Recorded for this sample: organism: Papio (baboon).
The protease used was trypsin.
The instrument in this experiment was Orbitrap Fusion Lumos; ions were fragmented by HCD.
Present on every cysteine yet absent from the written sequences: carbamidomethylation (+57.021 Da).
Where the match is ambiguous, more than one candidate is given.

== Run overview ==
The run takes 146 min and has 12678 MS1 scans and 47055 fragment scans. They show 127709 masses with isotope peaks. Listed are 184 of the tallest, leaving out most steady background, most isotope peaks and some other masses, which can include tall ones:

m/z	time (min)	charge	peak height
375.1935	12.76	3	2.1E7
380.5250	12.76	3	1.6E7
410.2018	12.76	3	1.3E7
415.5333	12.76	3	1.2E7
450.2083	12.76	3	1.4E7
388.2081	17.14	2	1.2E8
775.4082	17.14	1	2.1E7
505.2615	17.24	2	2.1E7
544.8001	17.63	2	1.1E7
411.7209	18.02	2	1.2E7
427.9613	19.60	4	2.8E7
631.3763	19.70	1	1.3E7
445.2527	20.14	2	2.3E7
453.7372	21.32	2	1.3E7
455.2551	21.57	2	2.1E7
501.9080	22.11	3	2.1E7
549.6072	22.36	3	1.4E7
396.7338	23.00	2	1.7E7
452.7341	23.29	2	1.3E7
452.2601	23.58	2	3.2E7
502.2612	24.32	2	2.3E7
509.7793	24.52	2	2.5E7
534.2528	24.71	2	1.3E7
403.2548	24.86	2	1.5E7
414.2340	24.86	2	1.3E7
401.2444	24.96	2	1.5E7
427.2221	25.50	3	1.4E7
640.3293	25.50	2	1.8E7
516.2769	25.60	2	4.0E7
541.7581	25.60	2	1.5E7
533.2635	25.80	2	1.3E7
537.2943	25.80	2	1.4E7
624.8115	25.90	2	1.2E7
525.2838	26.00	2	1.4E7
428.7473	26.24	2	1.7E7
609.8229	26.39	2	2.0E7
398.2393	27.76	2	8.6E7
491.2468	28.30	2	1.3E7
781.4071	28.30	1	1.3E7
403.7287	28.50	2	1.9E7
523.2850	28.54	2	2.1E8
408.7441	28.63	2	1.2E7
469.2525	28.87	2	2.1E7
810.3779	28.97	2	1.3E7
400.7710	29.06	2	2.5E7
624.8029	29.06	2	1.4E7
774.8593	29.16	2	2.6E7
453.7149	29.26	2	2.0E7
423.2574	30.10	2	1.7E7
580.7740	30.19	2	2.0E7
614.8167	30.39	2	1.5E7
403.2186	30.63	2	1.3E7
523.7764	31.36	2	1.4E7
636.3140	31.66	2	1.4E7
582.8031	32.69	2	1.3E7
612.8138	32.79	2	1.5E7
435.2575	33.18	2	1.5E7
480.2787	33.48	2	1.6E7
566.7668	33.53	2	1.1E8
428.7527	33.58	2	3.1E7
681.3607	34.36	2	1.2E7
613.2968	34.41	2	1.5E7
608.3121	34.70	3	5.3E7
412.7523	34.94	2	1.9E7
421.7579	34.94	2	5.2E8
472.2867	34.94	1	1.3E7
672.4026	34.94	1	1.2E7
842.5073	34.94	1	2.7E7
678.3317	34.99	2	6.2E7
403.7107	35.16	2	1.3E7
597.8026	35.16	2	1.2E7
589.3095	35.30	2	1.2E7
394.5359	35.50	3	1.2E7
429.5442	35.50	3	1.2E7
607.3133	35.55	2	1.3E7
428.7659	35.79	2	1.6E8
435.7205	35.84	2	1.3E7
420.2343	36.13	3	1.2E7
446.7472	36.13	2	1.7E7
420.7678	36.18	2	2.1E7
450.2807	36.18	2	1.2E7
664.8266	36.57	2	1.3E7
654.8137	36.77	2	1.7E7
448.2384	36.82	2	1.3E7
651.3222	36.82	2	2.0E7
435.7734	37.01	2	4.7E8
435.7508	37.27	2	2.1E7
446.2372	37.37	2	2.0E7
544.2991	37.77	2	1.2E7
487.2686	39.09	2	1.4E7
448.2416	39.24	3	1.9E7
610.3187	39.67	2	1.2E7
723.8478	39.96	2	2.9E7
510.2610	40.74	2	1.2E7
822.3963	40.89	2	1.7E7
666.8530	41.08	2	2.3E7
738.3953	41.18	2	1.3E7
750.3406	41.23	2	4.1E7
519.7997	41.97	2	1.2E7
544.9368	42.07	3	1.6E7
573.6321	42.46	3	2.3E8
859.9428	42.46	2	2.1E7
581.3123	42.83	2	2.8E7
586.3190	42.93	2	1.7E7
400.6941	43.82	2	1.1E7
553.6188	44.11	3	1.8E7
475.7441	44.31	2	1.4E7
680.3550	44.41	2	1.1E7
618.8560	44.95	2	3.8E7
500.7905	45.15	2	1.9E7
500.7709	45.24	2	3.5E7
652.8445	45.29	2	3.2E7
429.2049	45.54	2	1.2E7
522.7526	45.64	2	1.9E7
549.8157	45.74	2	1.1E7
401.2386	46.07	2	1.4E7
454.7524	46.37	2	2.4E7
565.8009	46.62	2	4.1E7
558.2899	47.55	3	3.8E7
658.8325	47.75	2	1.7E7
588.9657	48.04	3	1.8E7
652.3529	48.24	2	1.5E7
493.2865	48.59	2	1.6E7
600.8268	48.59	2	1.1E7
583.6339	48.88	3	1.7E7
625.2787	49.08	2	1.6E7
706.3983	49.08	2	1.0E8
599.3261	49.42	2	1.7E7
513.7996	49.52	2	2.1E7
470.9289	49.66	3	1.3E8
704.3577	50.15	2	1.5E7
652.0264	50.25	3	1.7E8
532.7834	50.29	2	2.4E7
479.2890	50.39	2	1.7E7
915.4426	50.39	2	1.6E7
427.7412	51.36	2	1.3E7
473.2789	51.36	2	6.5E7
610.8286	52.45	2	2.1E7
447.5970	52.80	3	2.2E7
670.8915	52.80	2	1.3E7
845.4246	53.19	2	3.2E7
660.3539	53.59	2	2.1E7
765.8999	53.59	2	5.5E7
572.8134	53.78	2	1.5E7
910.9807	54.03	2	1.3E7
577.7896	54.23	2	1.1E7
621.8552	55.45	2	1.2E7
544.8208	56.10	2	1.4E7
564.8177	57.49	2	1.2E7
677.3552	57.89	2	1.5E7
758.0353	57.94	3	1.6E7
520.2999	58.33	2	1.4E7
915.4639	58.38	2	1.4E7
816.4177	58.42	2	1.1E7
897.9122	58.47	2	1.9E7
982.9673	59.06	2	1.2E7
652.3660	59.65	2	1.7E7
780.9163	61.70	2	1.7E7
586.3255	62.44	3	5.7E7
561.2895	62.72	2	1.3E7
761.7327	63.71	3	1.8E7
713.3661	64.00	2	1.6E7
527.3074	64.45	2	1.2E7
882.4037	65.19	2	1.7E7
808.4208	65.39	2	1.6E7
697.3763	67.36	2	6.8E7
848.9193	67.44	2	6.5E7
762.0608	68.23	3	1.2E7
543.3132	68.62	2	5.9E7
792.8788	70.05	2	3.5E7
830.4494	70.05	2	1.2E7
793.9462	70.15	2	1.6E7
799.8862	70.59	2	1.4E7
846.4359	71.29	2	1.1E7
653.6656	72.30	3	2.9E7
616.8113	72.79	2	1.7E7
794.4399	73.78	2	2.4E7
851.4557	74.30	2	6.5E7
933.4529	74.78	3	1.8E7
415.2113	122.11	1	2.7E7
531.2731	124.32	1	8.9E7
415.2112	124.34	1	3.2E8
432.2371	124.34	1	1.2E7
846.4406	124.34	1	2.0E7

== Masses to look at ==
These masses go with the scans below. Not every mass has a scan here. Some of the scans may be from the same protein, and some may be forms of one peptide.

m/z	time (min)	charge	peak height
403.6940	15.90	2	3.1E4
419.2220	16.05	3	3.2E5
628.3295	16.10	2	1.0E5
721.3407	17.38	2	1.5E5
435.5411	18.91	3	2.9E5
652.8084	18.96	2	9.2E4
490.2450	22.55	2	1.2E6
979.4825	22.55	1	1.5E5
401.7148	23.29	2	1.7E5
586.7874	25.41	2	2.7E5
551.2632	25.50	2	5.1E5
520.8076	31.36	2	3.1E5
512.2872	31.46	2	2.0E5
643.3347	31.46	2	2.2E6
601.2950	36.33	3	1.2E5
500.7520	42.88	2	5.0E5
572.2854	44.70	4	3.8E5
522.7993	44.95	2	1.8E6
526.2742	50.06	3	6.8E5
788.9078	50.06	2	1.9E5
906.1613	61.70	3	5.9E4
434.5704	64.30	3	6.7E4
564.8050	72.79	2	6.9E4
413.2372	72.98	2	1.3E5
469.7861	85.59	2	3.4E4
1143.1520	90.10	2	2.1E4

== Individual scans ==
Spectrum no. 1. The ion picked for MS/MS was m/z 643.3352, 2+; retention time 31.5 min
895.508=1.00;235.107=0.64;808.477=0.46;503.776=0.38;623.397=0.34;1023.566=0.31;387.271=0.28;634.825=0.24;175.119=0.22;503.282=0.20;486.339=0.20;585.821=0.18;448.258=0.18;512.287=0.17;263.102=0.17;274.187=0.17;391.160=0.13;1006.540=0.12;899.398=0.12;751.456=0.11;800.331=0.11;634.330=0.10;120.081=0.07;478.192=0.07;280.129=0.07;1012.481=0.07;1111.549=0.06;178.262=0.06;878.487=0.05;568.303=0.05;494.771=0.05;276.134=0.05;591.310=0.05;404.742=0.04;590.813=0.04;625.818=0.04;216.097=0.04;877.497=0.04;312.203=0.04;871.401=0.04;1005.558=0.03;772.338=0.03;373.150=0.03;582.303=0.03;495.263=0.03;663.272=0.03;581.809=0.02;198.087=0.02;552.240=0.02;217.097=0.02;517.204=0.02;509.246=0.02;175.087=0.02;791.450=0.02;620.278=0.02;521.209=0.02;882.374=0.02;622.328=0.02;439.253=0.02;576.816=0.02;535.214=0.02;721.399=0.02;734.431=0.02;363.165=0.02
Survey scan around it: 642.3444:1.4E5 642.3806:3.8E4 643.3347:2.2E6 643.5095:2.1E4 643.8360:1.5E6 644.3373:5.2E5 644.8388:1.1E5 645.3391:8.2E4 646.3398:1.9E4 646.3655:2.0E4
Candidate: DFQSGQHVIVR
Probability correct: 99%
From: Vesicle-fusing ATPase (NSF, A0A096P679, Papio anubis)
Peak assignments:
120.081 immonium F
175.119 y1+
198.087 int(QS-H2O)
216.097 int(QS)
235.107 a2+
263.102 b2+
274.187 y2+
276.134 int(FQ)
312.203 y5++
363.165 a3+
373.150 b3-H2O+
387.271 y3+
391.160 b3+
404.742 y7++
439.253 y8-H2O++
448.258 y8++
478.192 b4+
486.339 y4+
503.282 y9-H2O++
503.776 y9-NH3++
512.287 y9++
517.204 b5-H2O+
535.214 b5+
576.816 y10-H2O++
585.821 y10++
623.397 y5+
634.330 precursor-H2O++
634.825 precursor-NH3++
663.272 b6+
734.431 y6-NH3+
751.456 y6+
772.338 a7+
791.450 y7-NH3+
800.331 b7+
808.477 y7+
871.401 a8+
877.497 y8-H2O+
878.487 y8-NH3+
882.374 b8-NH3+
895.508 y8+
899.398 b8+
1005.558 y9-H2O+
1006.540 y9-NH3+
1012.481 b9+
1023.566 y9+
1111.549 b10+

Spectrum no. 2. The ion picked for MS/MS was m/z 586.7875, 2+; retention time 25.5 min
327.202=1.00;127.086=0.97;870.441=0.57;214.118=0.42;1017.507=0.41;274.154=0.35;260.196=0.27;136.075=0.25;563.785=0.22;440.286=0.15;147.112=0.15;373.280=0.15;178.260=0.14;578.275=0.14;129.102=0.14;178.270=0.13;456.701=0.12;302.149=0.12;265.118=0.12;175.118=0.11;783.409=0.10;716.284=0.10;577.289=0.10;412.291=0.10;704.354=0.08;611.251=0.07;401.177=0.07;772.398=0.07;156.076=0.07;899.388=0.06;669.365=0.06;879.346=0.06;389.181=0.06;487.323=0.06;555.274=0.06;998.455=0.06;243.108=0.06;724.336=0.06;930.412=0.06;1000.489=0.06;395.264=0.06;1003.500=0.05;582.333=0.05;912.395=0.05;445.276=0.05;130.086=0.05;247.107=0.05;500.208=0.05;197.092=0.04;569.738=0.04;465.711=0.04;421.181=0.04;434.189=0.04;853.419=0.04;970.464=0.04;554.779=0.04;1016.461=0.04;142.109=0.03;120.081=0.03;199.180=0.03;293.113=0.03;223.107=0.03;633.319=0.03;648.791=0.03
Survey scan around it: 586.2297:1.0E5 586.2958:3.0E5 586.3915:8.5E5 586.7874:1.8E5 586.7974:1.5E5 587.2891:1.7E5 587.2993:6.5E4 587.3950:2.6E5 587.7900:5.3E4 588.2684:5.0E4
Candidate: REDYTYAVR
Probability correct: 60%
Also possible: YMQMMNILK with an M+1 precursor, probability 10%; something else, probability 30%
More than one peptide fits the precursor and some of the fragments.
From: NADH dehydrogenase [ubiquinone] 1 subunit C2 (NDUFC2, A0A096MW31, Papio anubis), if the peptide is right
Peak assignments for the first candidate:
136.075 immonium Y
175.118 y1+
401.177 b3+
578.275 precursor-NH3++
772.398 y6+
899.388 b7+
970.464 a8+
998.455 b8+
1016.461 y8+

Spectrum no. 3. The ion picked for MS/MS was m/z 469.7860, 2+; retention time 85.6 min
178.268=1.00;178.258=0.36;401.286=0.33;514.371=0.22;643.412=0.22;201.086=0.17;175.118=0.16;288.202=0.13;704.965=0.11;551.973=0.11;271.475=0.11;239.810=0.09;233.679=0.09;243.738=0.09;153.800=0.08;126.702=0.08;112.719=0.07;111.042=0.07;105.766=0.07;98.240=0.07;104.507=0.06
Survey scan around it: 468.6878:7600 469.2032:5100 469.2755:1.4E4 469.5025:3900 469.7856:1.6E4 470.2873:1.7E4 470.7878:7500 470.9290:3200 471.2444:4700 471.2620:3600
Candidate: [-17.0265]-QLAEILLR
Probability correct: 99%
From: Tetratricopeptide repeat protein 7B (TTC7B, A0A2I3NHH9, Papio anubis)
Peak assignments:
175.118 y1+
288.202 y2+
401.286 y3+
514.371 y4+
643.412 y5+

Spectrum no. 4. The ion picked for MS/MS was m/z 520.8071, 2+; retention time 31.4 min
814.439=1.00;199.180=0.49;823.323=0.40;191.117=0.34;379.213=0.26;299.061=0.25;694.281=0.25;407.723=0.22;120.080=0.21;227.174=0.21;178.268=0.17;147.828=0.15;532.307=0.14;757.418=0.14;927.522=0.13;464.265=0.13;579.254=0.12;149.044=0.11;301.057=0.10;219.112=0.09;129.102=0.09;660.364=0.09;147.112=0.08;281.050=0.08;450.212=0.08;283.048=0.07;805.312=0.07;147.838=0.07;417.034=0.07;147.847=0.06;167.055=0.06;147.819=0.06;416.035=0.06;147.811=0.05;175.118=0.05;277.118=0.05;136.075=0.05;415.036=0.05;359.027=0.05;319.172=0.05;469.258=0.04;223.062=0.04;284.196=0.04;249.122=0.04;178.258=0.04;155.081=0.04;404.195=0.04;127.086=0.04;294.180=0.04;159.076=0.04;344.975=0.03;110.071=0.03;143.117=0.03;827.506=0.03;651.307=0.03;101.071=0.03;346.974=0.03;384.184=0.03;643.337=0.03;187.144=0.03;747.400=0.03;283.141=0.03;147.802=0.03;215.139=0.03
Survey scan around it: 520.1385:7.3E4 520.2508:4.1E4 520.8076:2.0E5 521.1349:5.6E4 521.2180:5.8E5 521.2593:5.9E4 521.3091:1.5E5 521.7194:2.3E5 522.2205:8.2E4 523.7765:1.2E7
Candidate: ILGPQGNTIK
Probability correct: 99%
From: KH domain-containing, RNA-binding, signal transduction-associated protein 1 (KHDRBS1, A0A096N322, Papio anubis)
Peak assignments:
101.071 immonium Q
127.086 int(GP-CO)
129.102 y1-H2O+
147.112 y1+
155.081 int(GP)
187.144 int(TI-CO)
199.180 a2+
215.139 int(TI)
227.174 b2+
283.141 int(GPQ)
284.196 b3+
379.213 y7++
407.723 y8++
464.265 y9++
532.307 y5+
643.337 y6-NH3+
660.364 y6+
757.418 y7+
814.439 y8+
927.522 y9+
Apparently also in the isolation window: AFEDEMSGR (2+), giving y1+ 175.118, b2+ 219.112, y3+ 319.172, y4+ 450.212, y5+ 579.254, y6+ 694.281, y7+ 823.323

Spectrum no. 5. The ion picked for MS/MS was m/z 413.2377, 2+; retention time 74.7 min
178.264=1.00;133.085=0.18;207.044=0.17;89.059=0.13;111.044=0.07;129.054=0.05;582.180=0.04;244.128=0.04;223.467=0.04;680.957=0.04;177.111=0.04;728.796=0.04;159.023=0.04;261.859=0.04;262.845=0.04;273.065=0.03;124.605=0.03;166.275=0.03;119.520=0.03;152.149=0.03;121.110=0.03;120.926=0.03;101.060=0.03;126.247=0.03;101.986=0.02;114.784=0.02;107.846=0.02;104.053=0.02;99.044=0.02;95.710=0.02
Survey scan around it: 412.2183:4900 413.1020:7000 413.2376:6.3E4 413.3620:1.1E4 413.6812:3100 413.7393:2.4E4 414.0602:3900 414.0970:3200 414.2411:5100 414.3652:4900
Candidate: SGVPRPGR
Probability correct: 60%
Also possible: something else, probability 40%
From: Glutaredoxin-3 (GLRX3, A0A096NSU9, Papio anubis), if the peptide is right
Peak assignments:
244.128 b3+

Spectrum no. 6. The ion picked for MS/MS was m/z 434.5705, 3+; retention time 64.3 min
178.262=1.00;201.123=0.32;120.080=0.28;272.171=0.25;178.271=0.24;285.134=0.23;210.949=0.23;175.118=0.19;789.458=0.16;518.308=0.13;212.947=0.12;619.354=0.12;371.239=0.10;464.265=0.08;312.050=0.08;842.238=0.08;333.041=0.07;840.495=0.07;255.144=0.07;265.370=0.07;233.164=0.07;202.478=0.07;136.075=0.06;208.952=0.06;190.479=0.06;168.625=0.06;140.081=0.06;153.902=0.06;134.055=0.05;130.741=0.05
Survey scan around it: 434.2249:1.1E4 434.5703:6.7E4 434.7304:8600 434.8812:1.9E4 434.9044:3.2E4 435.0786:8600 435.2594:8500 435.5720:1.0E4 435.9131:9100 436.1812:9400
Candidate: DLFHVATFVPR
Probability correct: 99%
From: Large ribosomal subunit protein mL38 (MRPL38, A0A096NSZ8, Papio anubis)
Peak assignments:
120.080 immonium F
175.118 y1+
201.123 a2+
255.144 y2-NH3+
272.171 y2+
371.239 y3+
518.308 y4+
619.354 y5+
789.458 y7+

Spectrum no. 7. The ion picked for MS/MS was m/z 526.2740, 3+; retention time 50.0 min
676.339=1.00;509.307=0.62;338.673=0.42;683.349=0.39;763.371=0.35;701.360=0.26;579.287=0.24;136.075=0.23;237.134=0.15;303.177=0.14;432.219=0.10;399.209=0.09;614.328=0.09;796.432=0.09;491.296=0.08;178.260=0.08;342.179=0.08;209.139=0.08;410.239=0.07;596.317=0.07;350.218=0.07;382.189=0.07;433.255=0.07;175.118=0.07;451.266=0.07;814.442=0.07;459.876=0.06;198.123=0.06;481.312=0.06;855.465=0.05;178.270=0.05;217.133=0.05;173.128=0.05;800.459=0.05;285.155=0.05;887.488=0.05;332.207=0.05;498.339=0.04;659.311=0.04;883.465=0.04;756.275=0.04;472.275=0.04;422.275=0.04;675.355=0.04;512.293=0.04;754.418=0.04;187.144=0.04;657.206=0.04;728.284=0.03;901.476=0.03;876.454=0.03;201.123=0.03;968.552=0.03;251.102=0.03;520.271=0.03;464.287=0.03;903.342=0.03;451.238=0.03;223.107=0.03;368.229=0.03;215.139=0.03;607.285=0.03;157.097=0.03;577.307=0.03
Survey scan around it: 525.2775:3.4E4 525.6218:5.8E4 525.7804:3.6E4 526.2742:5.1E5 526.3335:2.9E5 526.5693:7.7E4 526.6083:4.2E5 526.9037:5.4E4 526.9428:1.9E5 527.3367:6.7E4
Candidate: HVITYSLSPFEQR
Probability correct: 99%
From: Cytochrome b-c1 complex subunit 8 (A0A2I3M0V4, Papio anubis)
Peak assignments:
136.075 immonium Y
173.128 int(SL-CO)
175.118 y1+
187.144 int(IT-CO)
201.123 int(SL)
209.139 a2+
215.139 int(IT)
217.133 b4-H2O++
223.107 int(YS-CO)
237.134 b2+
251.102 int(YS)
303.177 y2+
332.207 b3-H2O+
338.673 y5++
342.179 b6-H2O++
350.218 b3+
382.189 y6++
432.219 y3+
433.255 b4-H2O+
451.238 b8++
451.266 b4+
520.271 precursor-H2O+++
579.287 y4+
596.317 b5-H2O+
614.328 b5+
659.311 y5-NH3+
676.339 y5+
683.349 b6-H2O+
701.360 b6+
763.371 y6+
796.432 b7-H2O+
814.442 b7+
876.454 y7+
883.465 b8-H2O+
901.476 b8+

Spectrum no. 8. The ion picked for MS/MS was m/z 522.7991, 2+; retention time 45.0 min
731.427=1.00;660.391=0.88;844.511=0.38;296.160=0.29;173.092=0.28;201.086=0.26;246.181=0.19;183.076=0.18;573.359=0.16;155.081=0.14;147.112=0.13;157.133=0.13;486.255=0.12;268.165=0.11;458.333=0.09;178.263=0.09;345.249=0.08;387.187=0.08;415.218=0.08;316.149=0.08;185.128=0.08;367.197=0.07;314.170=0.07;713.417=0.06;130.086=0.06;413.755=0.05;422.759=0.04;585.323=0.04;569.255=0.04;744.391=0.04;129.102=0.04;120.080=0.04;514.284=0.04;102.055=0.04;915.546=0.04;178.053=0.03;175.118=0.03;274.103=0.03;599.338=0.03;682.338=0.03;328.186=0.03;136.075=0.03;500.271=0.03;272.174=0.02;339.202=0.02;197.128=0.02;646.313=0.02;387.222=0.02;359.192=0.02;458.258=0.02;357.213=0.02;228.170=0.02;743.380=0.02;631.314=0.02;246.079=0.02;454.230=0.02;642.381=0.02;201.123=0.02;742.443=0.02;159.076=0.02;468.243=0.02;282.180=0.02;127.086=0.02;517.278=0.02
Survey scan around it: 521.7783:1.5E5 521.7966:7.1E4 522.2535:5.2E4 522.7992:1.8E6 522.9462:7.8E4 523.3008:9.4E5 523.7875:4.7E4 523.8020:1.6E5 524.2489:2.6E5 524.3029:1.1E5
Candidate: EALASDLVVK
Probability correct: 99%
From: NAD(P) transhydrogenase, mitochondrial (NNT, A0A096MVZ3, Papio anubis)
Peak assignments:
102.055 a1+
129.102 y1-H2O+
130.086 y1-NH3+
147.112 y1+
157.133 int(AL-CO)
159.076 int(AS)
173.092 a2+
183.076 b2-H2O+
185.128 int(AL)
201.086 b2+
228.170 y2-H2O+
246.181 y2+
274.103 int(ASD)
296.160 b3-H2O+
314.170 b3+
316.149 int(SDL)
328.186 int(DLV)
345.249 y3+
357.213 y7-H2O++
367.197 b4-H2O+
387.187 int(LASD)
413.755 y8-H2O++
415.218 int(SDLV)
422.759 y8++
454.230 b5-H2O+
458.333 y4+
514.284 precursor-NH3++
569.255 b6-H2O+
573.359 y5+
642.381 y6-H2O+
660.391 y6+
682.338 b7-H2O+
713.417 y7-H2O+
731.427 y7+
844.511 y8+
915.546 y9+

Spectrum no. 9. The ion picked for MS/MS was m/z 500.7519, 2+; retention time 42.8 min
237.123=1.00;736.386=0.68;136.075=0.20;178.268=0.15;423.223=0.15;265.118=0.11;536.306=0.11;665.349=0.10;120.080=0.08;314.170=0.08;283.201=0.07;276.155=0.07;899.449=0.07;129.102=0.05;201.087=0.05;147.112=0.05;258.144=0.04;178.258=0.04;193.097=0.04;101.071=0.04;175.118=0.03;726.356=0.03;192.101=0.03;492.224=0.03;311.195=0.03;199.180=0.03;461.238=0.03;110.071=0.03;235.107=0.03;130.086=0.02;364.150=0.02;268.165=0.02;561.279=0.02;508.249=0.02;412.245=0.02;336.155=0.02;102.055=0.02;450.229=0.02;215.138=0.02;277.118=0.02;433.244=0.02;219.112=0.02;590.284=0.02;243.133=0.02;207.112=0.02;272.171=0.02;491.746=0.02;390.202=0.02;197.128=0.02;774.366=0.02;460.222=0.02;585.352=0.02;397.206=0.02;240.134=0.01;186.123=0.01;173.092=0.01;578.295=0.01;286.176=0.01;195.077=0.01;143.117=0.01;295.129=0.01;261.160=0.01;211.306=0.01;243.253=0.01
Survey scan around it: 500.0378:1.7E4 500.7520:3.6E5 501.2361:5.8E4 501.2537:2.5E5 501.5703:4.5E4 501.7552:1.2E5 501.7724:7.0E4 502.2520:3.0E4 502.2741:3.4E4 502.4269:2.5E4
Candidate: TYAEIFEK
Probability correct: 99%
From: NADH dehydrogenase [ubiquinone] 1 subunit C2 (NDUFC2, A0A096MW31, Papio anubis)
Peak assignments:
102.055 immonium E
120.080 immonium F
129.102 y1-H2O+
130.086 y1-NH3+
136.075 immonium Y
147.112 y1+
173.092 int(AE-CO)
201.087 int(AE)
207.112 int(YA-CO)
215.138 int(EI-CO)
235.107 int(YA)
237.123 a2+
243.133 int(EI)
258.144 y2-H2O+
261.160 int(IF)
265.118 b2+
276.155 y2+
277.118 int(FE)
314.170 int(AEI)
336.155 b3+
364.150 int(YAE)
390.202 int(EIF)
423.223 y3+
450.229 y7++
461.238 int(AEIF)
491.746 precursor-H2O++
536.306 y4+
665.349 y5+
736.386 y6+
899.449 y7+

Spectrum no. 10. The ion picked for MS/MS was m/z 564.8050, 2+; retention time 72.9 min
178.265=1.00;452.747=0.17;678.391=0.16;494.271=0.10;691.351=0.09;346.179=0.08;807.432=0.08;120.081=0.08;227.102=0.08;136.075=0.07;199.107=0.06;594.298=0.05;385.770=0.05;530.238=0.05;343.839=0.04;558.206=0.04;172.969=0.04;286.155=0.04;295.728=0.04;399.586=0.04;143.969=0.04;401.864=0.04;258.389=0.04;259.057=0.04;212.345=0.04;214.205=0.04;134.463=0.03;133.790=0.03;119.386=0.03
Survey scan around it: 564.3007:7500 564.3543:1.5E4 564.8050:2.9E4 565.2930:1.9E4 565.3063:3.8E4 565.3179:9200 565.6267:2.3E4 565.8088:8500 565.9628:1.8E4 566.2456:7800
Candidate: [-17.0265]-QIPEALGYVR
Probability correct: 90%
From: Tetratricopeptide repeat protein 7B (TTC7B, A0A2I3NHH9, Papio anubis)
Peak assignments:
136.075 immonium Y
452.747 y8++
494.271 y4+
678.391 y6+
807.432 y7+

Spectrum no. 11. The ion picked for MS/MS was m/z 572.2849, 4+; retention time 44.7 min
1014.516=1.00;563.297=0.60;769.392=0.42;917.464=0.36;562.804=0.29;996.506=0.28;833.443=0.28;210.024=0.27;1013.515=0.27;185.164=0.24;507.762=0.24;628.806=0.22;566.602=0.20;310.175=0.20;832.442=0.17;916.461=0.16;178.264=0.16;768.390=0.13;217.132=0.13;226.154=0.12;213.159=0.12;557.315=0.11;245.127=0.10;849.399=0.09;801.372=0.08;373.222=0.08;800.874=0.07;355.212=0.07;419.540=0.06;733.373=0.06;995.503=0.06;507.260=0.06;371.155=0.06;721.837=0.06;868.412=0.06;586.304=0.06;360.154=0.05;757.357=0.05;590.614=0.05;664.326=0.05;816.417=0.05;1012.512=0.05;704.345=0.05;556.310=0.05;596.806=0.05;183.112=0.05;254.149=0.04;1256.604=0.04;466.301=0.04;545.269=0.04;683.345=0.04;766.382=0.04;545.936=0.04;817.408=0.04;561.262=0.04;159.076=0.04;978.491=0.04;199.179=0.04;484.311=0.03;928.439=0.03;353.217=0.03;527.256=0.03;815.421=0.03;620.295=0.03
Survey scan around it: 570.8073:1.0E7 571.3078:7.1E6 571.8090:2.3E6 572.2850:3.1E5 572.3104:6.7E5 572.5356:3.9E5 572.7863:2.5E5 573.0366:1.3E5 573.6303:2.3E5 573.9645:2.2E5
Candidate: unknown

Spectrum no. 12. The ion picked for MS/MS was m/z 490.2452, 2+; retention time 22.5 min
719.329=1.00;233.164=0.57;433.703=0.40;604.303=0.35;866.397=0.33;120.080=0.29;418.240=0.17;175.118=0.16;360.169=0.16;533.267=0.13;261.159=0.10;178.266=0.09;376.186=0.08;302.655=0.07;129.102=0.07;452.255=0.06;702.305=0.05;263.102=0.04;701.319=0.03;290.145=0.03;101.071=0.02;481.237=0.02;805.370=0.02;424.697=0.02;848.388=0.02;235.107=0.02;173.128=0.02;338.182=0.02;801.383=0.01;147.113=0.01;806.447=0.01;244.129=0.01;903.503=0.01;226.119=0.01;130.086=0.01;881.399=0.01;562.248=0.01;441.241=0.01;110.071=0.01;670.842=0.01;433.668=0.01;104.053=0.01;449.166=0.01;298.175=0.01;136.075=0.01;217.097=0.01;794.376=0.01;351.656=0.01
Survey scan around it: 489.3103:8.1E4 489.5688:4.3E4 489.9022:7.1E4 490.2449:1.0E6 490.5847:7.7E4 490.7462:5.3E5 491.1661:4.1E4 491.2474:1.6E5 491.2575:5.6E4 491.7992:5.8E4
Candidate: LFDADKDR
Probability correct: 99%
From: Glucose-6-phosphate isomerase (GPI, A0A2I3NEH6, Papio anubis)
Peak assignments:
120.080 immonium F
175.118 y1+
233.164 a2+
235.107 int(FD-CO)
244.129 int(DK)
261.159 b2+
263.102 int(FD)
290.145 y2+
302.655 y5++
351.656 y6-NH3++
360.169 y6++
376.186 b3+
418.240 y3+
424.697 y7-H2O++
433.703 y7++
449.166 int(FDAD)
481.237 precursor-H2O++
533.267 y4+
562.248 b5+
604.303 y5+
701.319 y6-H2O+
702.305 y6-NH3+
719.329 y6+
805.370 b7+
848.388 y7-H2O+
866.397 y7+

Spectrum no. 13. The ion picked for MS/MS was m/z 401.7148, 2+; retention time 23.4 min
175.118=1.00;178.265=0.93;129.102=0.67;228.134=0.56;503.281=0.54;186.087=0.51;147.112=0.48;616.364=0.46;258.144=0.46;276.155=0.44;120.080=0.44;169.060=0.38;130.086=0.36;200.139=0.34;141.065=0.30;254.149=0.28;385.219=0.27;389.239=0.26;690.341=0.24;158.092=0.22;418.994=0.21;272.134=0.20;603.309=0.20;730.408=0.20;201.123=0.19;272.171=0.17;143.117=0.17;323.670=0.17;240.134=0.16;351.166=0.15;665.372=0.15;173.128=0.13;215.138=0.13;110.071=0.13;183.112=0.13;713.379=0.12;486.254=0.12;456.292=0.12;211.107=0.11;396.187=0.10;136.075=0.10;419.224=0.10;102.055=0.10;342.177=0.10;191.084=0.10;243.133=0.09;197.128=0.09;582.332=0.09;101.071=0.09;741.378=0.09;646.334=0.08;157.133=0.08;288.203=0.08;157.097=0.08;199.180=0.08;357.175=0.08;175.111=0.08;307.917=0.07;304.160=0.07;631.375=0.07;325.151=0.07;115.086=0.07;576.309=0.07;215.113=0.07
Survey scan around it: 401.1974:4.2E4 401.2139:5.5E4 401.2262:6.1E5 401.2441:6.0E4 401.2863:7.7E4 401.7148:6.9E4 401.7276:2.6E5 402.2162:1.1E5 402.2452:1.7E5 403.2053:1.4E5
Candidate: GVPNM[+15.9949]LR
Probability correct: 90%
From: Cytochrome b-c1 complex subunit 8 (A0A2I3M0V4, Papio anubis)
Peak assignments:
129.102 a2+
157.097 b2+
158.092 y1-NH3+
175.118 y1+
254.149 b3+
288.203 y2+
323.670 y5++
351.166 b4-NH3+
582.332 y5-CH4SO+
646.334 y5+

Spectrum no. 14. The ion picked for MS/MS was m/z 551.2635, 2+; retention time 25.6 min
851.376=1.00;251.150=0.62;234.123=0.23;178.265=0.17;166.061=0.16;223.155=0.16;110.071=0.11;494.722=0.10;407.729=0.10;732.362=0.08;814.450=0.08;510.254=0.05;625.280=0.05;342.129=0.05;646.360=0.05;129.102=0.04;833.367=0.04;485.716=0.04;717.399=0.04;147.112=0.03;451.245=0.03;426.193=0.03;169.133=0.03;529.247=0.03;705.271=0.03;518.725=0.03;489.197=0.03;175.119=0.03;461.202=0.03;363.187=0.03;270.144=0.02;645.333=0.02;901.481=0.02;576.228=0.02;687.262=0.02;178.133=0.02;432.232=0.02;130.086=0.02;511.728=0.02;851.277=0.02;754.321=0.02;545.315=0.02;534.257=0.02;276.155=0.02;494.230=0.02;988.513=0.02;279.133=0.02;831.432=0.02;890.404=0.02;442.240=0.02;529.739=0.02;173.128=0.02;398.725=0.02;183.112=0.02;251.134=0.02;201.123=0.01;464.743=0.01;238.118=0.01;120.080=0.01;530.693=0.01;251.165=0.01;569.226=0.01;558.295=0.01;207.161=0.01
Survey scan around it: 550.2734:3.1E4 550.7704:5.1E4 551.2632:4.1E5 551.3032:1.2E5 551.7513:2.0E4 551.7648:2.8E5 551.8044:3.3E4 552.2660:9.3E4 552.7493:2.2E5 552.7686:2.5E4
Candidate: LHPEDFSEK
Probability correct: 99%
From: NADH dehydrogenase [ubiquinone] 1 subunit C2 (NDUFC2, A0A096MW31, Papio anubis)
Peak assignments:
110.071 immonium H
120.080 immonium F
129.102 y1-H2O+
130.086 y1-NH3+
147.112 y1+
223.155 a2+
251.150 b2+
276.155 y2+
342.129 int(PED)
363.187 y3+
426.193 y7++
485.716 y8-H2O++
489.197 int(PEDF)
494.722 y8++
510.254 y4+
576.228 int(PEDFS)
625.280 y5+
705.271 int(PEDFSE)
754.321 y6+
833.367 y7-H2O+
851.376 y7+

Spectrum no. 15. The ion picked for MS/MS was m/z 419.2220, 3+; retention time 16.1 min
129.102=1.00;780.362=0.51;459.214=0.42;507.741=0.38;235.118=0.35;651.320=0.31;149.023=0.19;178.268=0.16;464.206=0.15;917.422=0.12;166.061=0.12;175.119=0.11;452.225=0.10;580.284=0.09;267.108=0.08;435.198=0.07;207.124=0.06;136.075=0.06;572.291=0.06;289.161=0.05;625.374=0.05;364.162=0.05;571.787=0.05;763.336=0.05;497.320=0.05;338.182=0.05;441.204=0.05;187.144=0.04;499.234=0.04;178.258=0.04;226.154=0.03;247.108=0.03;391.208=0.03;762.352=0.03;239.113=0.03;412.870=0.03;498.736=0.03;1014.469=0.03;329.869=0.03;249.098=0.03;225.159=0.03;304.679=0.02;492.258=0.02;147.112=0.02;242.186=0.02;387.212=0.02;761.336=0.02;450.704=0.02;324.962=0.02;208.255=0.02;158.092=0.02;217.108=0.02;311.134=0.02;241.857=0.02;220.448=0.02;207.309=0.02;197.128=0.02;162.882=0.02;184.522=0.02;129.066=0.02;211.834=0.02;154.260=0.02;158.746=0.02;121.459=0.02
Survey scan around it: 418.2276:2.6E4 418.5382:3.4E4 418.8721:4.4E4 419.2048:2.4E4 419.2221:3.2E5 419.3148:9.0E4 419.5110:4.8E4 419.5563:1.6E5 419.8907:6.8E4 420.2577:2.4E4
Candidate: LKPHEAQNYR
Probability correct: 99%
From: Transmembrane protein 163 (TMEM163, A0A096NDI7, Papio anubis)
Peak assignments:
136.075 immonium Y
158.092 y1-NH3+
175.119 y1+
207.124 int(PH-CO)
225.159 b2-NH3+
226.154 int(KP)
235.118 int(PH)
239.113 int(HE-CO)
242.186 b2+
249.098 int(HE-H2O)
267.108 int(HE)
338.182 y2+
364.162 int(PHE)
435.198 y3-NH3+
450.704 y7-NH3++
452.225 y3+
459.214 y7++
492.258 int(KPHE)
498.736 y8-H2O++
499.234 y8-H2O++ isotope
507.741 y8++
571.787 y9++
572.291 y9++ isotope
580.284 y4+
651.320 y5+
762.352 y6-H2O+
763.336 y6-NH3+
780.362 y6+
917.422 y7+
1014.469 y8+

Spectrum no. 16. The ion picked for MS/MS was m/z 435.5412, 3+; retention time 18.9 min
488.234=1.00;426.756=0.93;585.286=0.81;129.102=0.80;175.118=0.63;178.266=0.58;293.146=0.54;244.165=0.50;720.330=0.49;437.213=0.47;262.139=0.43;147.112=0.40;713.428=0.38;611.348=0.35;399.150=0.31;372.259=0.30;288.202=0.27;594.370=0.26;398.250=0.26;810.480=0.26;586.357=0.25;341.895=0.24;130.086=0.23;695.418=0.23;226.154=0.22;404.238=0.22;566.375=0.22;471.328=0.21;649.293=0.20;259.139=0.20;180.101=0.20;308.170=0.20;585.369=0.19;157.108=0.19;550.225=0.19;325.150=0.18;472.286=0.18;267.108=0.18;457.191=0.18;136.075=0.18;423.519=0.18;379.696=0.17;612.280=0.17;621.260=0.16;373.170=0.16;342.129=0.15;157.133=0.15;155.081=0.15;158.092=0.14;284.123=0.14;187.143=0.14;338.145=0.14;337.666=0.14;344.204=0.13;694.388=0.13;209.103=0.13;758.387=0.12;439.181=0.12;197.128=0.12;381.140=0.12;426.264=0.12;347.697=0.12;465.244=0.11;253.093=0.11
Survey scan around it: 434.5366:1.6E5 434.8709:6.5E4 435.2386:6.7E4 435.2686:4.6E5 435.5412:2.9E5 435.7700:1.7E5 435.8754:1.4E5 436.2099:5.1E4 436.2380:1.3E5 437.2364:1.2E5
Candidate: VAHEPDAPPEDK
Probability correct: 99%
From: Phosphatidate cytidylyltransferase (CDS2, A0A2I3LS38, Papio anubis)
Peak assignments:
129.102 y1-H2O+
130.086 y1-NH3+
147.112 y1+
262.139 y2+
284.123 int(PDA)
293.146 y5++
308.170 b3+
325.150 b6++
338.145 int(AHE)
342.129 int(EPD)
373.170 y3-H2O+
437.213 b4+
439.181 int(PPED)
488.234 y4+
585.286 y5+
649.293 b6+
720.330 b7+

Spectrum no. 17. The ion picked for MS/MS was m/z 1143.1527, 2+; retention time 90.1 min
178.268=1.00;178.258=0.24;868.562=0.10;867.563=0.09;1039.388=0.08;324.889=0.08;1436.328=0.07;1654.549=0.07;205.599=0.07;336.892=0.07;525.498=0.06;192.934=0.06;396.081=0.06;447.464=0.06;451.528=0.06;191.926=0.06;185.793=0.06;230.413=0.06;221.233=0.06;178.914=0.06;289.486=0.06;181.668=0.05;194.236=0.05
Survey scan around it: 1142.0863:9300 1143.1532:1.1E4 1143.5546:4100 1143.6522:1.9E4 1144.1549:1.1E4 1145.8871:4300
Candidate: VIFLQGGGSGQFGAVPLNLIGLK
Probability correct: 60%
Also possible: something else, probability 40%
From: Phosphoserine aminotransferase (A0A8I5NER9, Papio anubis), if the peptide is right
Peak assignments:
867.563 y8+

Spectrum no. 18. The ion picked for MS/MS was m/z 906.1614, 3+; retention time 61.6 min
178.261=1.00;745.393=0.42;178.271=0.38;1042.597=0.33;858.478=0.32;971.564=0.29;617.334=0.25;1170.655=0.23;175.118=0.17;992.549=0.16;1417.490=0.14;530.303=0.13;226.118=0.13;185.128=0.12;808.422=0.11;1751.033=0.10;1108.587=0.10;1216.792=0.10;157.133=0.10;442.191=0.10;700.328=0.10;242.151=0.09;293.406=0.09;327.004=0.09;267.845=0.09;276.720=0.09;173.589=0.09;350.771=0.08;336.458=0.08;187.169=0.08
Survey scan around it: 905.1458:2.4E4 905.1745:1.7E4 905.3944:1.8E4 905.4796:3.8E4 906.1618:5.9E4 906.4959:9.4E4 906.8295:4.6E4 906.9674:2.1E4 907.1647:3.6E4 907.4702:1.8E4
Candidate: IAVSKPNGPQPQTDLQALLQSGAQVR
Probability correct: 90%
From: 5'-3' exonuclease PLD3 (PLD3, A0A0A0MUV5, Papio anubis)
Peak assignments:
157.133 a2+
175.118 y1+
185.128 b2+
226.118 int(PQ)
242.151 int(LQ)
442.191 int(PQTD)
530.303 y5+
617.334 y6+
745.393 y7+
858.478 y8+
971.564 y9+
992.549 b10+
1042.597 y10+
1170.655 y11+

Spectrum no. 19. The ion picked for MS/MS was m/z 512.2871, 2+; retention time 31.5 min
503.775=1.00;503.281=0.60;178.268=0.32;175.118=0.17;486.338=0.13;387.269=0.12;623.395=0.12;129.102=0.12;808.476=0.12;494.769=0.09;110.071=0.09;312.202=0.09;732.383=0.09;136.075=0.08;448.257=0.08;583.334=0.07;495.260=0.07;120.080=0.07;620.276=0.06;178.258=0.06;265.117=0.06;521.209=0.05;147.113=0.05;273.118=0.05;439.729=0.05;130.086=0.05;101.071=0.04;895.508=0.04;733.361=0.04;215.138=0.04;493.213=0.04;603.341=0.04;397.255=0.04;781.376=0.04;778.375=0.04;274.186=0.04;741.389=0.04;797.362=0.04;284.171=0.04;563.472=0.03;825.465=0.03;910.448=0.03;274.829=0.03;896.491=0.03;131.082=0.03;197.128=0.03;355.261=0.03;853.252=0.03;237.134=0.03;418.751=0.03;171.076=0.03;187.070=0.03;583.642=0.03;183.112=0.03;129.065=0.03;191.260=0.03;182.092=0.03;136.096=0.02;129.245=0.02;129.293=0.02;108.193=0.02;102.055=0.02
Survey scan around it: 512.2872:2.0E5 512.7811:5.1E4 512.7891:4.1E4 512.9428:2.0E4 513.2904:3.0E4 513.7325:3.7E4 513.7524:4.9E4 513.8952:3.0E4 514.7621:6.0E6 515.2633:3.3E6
Compared with scan 1, the neutral mass is about 262.10 Da lighter. The two peak together, so the shorter may have broken off the longer in the ion source. Shared peaks include that scan's y2+, y3+, y4+, y5+, y5++, y7+, y8+ and y8++. Shifted by that mass: that scan's b5+ to 273.118 (b3+ here).
Candidate: QSGQHVIVR
Probability correct: 99%
From: Vesicle-fusing ATPase (NSF, A0A096P679, Papio anubis)
Peak assignments:
101.071 a1+
110.071 immonium H
175.118 y1+
237.134 int(HV)
273.118 b3+
274.186 y2+
312.202 y5++
387.269 y3+
448.257 y8++
486.338 y4+
503.281 precursor-H2O++
503.775 precursor-NH3++
521.209 b5-NH3+
620.276 b6-NH3+
623.395 y5+
732.383 b7-H2O+
733.361 b7-NH3+
808.476 y7+
895.508 y8+

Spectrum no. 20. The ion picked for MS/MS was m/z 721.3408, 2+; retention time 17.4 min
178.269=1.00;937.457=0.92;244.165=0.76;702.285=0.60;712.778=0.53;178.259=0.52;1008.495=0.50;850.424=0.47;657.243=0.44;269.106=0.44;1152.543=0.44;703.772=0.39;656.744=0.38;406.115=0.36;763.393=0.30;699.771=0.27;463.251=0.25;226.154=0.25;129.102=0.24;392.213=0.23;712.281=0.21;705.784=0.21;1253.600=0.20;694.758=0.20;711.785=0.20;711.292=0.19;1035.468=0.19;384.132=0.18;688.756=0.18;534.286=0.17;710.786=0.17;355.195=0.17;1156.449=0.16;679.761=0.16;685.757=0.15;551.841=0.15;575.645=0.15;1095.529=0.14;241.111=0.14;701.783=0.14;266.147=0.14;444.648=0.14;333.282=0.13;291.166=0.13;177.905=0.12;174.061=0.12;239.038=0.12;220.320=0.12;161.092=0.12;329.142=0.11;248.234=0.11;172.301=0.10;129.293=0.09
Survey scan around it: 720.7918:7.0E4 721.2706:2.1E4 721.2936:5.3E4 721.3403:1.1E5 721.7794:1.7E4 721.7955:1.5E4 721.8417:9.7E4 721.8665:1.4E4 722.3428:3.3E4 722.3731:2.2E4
Candidate: TSTGSASSSAAAATGSK
Probability correct: 99%
From: CAP-Gly domain containing linker protein 2 (CLIP2, A0A096MZQ8, Papio anubis)
Peak assignments:
129.102 y1-H2O+
161.092 a2+
291.166 y3+
329.142 b4-H2O+
392.213 y4+
463.251 y5+
534.286 y6+
763.393 y9+
850.424 y10+
937.457 y11+
1008.495 y12+
1095.529 y13+
1152.543 y14+
1253.600 y15+

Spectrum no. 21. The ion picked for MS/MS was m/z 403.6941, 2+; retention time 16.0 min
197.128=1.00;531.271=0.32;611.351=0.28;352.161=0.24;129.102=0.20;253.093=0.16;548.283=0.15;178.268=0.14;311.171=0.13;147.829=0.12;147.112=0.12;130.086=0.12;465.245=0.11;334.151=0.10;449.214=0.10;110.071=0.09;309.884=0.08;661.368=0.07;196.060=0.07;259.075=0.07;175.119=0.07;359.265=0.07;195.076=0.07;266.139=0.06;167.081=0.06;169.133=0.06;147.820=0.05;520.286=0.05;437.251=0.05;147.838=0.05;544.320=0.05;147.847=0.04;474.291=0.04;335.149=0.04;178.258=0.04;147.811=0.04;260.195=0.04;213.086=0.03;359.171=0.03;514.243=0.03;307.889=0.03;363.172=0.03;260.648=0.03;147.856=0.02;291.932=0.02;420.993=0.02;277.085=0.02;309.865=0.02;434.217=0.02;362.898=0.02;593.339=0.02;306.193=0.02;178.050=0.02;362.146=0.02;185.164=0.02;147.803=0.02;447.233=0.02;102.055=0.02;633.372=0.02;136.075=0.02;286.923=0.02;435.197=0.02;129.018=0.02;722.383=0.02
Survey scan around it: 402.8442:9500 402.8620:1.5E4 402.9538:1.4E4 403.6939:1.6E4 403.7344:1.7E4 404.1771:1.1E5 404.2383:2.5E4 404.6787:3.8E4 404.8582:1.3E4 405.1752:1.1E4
Candidate: TSSPMQR
Probability correct: 70%
Also possible: something else, probability 30%
From: KH domain-containing, RNA-binding, signal transduction-associated protein 1 (KHDRBS1, A0A096N322, Papio anubis), if the peptide is right
Peak assignments:
175.119 y1+
266.139 y4++
434.217 y3+
514.243 y4-NH3+
531.271 y4+

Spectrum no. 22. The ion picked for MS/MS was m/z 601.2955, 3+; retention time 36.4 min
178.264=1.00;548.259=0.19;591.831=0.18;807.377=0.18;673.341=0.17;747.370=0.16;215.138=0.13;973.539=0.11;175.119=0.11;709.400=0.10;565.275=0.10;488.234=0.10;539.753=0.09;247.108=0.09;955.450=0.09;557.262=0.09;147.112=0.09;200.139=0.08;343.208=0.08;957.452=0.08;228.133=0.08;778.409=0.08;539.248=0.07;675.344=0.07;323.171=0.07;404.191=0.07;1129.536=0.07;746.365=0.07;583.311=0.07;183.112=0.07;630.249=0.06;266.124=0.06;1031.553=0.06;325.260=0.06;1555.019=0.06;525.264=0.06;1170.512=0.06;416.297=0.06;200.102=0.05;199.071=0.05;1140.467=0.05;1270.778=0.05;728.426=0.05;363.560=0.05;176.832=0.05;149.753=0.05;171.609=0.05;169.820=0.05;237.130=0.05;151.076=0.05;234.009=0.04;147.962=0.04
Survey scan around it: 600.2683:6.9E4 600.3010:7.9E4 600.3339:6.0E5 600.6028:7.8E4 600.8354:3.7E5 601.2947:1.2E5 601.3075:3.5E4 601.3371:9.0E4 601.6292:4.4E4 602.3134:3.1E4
Candidate: GHAPPAAAPGPAPLSS[+79.9663]PAR
Probability correct: 70%
Also possible: GHAPPAAAPGPAPLS[+79.9663]SPAR, probability 20%; something else, probability 10%
Too few site-determining ions to place the modification firmly.
From: Transmembrane protein 163 (TMEM163, A0A096NDI7, Papio anubis)
Peak assignments for the first candidate:
175.119 y1+
266.124 b3+
323.171 int(APGP)
343.208 y3+
404.191 y7++
488.234 y9++
565.275 y11++
673.341 b8+
709.400 y7-H3PO4+
807.377 y7+
957.452 y9-H2O+
1031.553 y11-H3PO4+
1129.536 y11+

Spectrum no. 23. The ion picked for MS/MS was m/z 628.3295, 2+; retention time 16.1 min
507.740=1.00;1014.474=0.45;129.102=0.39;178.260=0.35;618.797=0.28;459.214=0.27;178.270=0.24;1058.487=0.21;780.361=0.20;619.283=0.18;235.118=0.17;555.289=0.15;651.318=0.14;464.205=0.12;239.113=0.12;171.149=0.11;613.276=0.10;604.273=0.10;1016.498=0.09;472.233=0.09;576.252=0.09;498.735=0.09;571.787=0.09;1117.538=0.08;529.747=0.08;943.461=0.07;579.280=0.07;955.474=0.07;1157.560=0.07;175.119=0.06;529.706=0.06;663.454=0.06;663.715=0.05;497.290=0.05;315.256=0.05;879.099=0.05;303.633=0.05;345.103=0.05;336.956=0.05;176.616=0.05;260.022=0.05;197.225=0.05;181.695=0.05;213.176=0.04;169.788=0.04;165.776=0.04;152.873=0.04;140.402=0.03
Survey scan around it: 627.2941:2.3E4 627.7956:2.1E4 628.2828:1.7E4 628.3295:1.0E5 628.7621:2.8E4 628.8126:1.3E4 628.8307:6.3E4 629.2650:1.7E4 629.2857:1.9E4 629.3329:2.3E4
The same neutral mass as scan 15, at another charge and at about the same time. Recurring here: scan 15's y1+, y5+, y6+, y7++, y8+, y8++ and y9++.
Candidate: LKPHEAQNYR
Probability correct: 99%
From: Transmembrane protein 163 (TMEM163, A0A096NDI7, Papio anubis)
Peak assignments:
175.119 y1+
459.214 y7++
498.735 y8-H2O++
507.740 y8++
571.787 y9++
651.318 y5+
780.361 y6+
1014.474 y8+

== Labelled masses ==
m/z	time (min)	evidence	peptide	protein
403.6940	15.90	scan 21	TSSPMQR (uncertain)	KHDRBS1, if the peptide is right
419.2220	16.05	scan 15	LKPHEAQNYR	TMEM163
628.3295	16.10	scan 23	LKPHEAQNYR	TMEM163
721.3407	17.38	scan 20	TSTGSASSSAAAATGSK	CLIP2
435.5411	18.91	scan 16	VAHEPDAPPEDK	CDS2
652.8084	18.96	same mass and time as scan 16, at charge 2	VAHEPDAPPEDK	CDS2
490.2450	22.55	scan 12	LFDADKDR	GPI
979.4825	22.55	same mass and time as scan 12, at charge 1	LFDADKDR	GPI
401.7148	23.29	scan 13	GVPNM[+15.9949]LR	Cytochrome b-c1 complex subunit 8 (A0A2I3M0V4)
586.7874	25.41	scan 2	REDYTYAVR (uncertain)	NDUFC2, if the peptide is right
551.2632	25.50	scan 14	LHPEDFSEK	NDUFC2
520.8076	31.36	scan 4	ILGPQGNTIK	KHDRBS1
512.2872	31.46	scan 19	QSGQHVIVR	NSF
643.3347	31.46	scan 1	DFQSGQHVIVR	NSF
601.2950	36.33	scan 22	GHAPPAAAPGPAPLSS[+79.9663]PAR (site uncertain)	TMEM163
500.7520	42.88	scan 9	TYAEIFEK	NDUFC2
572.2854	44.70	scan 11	unknown	-
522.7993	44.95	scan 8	EALASDLVVK	NNT
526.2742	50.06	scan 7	HVITYSLSPFEQR	Cytochrome b-c1 complex subunit 8 (A0A2I3M0V4)
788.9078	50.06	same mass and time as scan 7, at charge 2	HVITYSLSPFEQR	Cytochrome b-c1 complex subunit 8 (A0A2I3M0V4)
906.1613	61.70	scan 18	IAVSKPNGPQPQTDLQALLQSGAQVR	PLD3
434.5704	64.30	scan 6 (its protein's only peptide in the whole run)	DLFHVATFVPR	MRPL38 (rests on one peptide)
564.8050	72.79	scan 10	[-17.0265]-QIPEALGYVR	TTC7B
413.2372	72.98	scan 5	SGVPRPGR (uncertain)	GLRX3, if the peptide is right
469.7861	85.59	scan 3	[-17.0265]-QLAEILLR	TTC7B
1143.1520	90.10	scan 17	VIFLQGGGSGQFGAVPLNLIGLK (uncertain)	Phosphoserine aminotransferase (A0A8I5NER9), if the peptide is right

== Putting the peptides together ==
- Scans 1 and 19: 2 peptides of Vesicle-fusing ATPase (NSF, A0A096P679, Papio anubis). These scans cover residues 40-50 of its 756 residues.
- Scans 3 and 10: 2 peptides of Tetratricopeptide repeat protein 7B (TTC7B, A0A2I3NHH9, Papio anubis). These scans cover residues 245-252 and 511-520 of its 824 residues.
- Scans 7 and 13: 2 peptides of Cytochrome b-c1 complex subunit 8 (A0A2I3M0V4, Papio anubis). These scans cover residues 13-25 and 34-40 of its 82 residues.
- Scans 9 and 14: 2 peptides of NADH dehydrogenase [ubiquinone] 1 subunit C2 (NDUFC2, A0A096MW31, Papio anubis). These scans cover residues 95-103 and 107-114 of its 119 residues. Scan 2 may belong here too.
- Scans 15, 22 and 23: 2 peptides of Transmembrane protein 163 (TMEM163, A0A096NDI7, Papio anubis). These scans cover residues 23-41 and 76-85 of its 289 residues.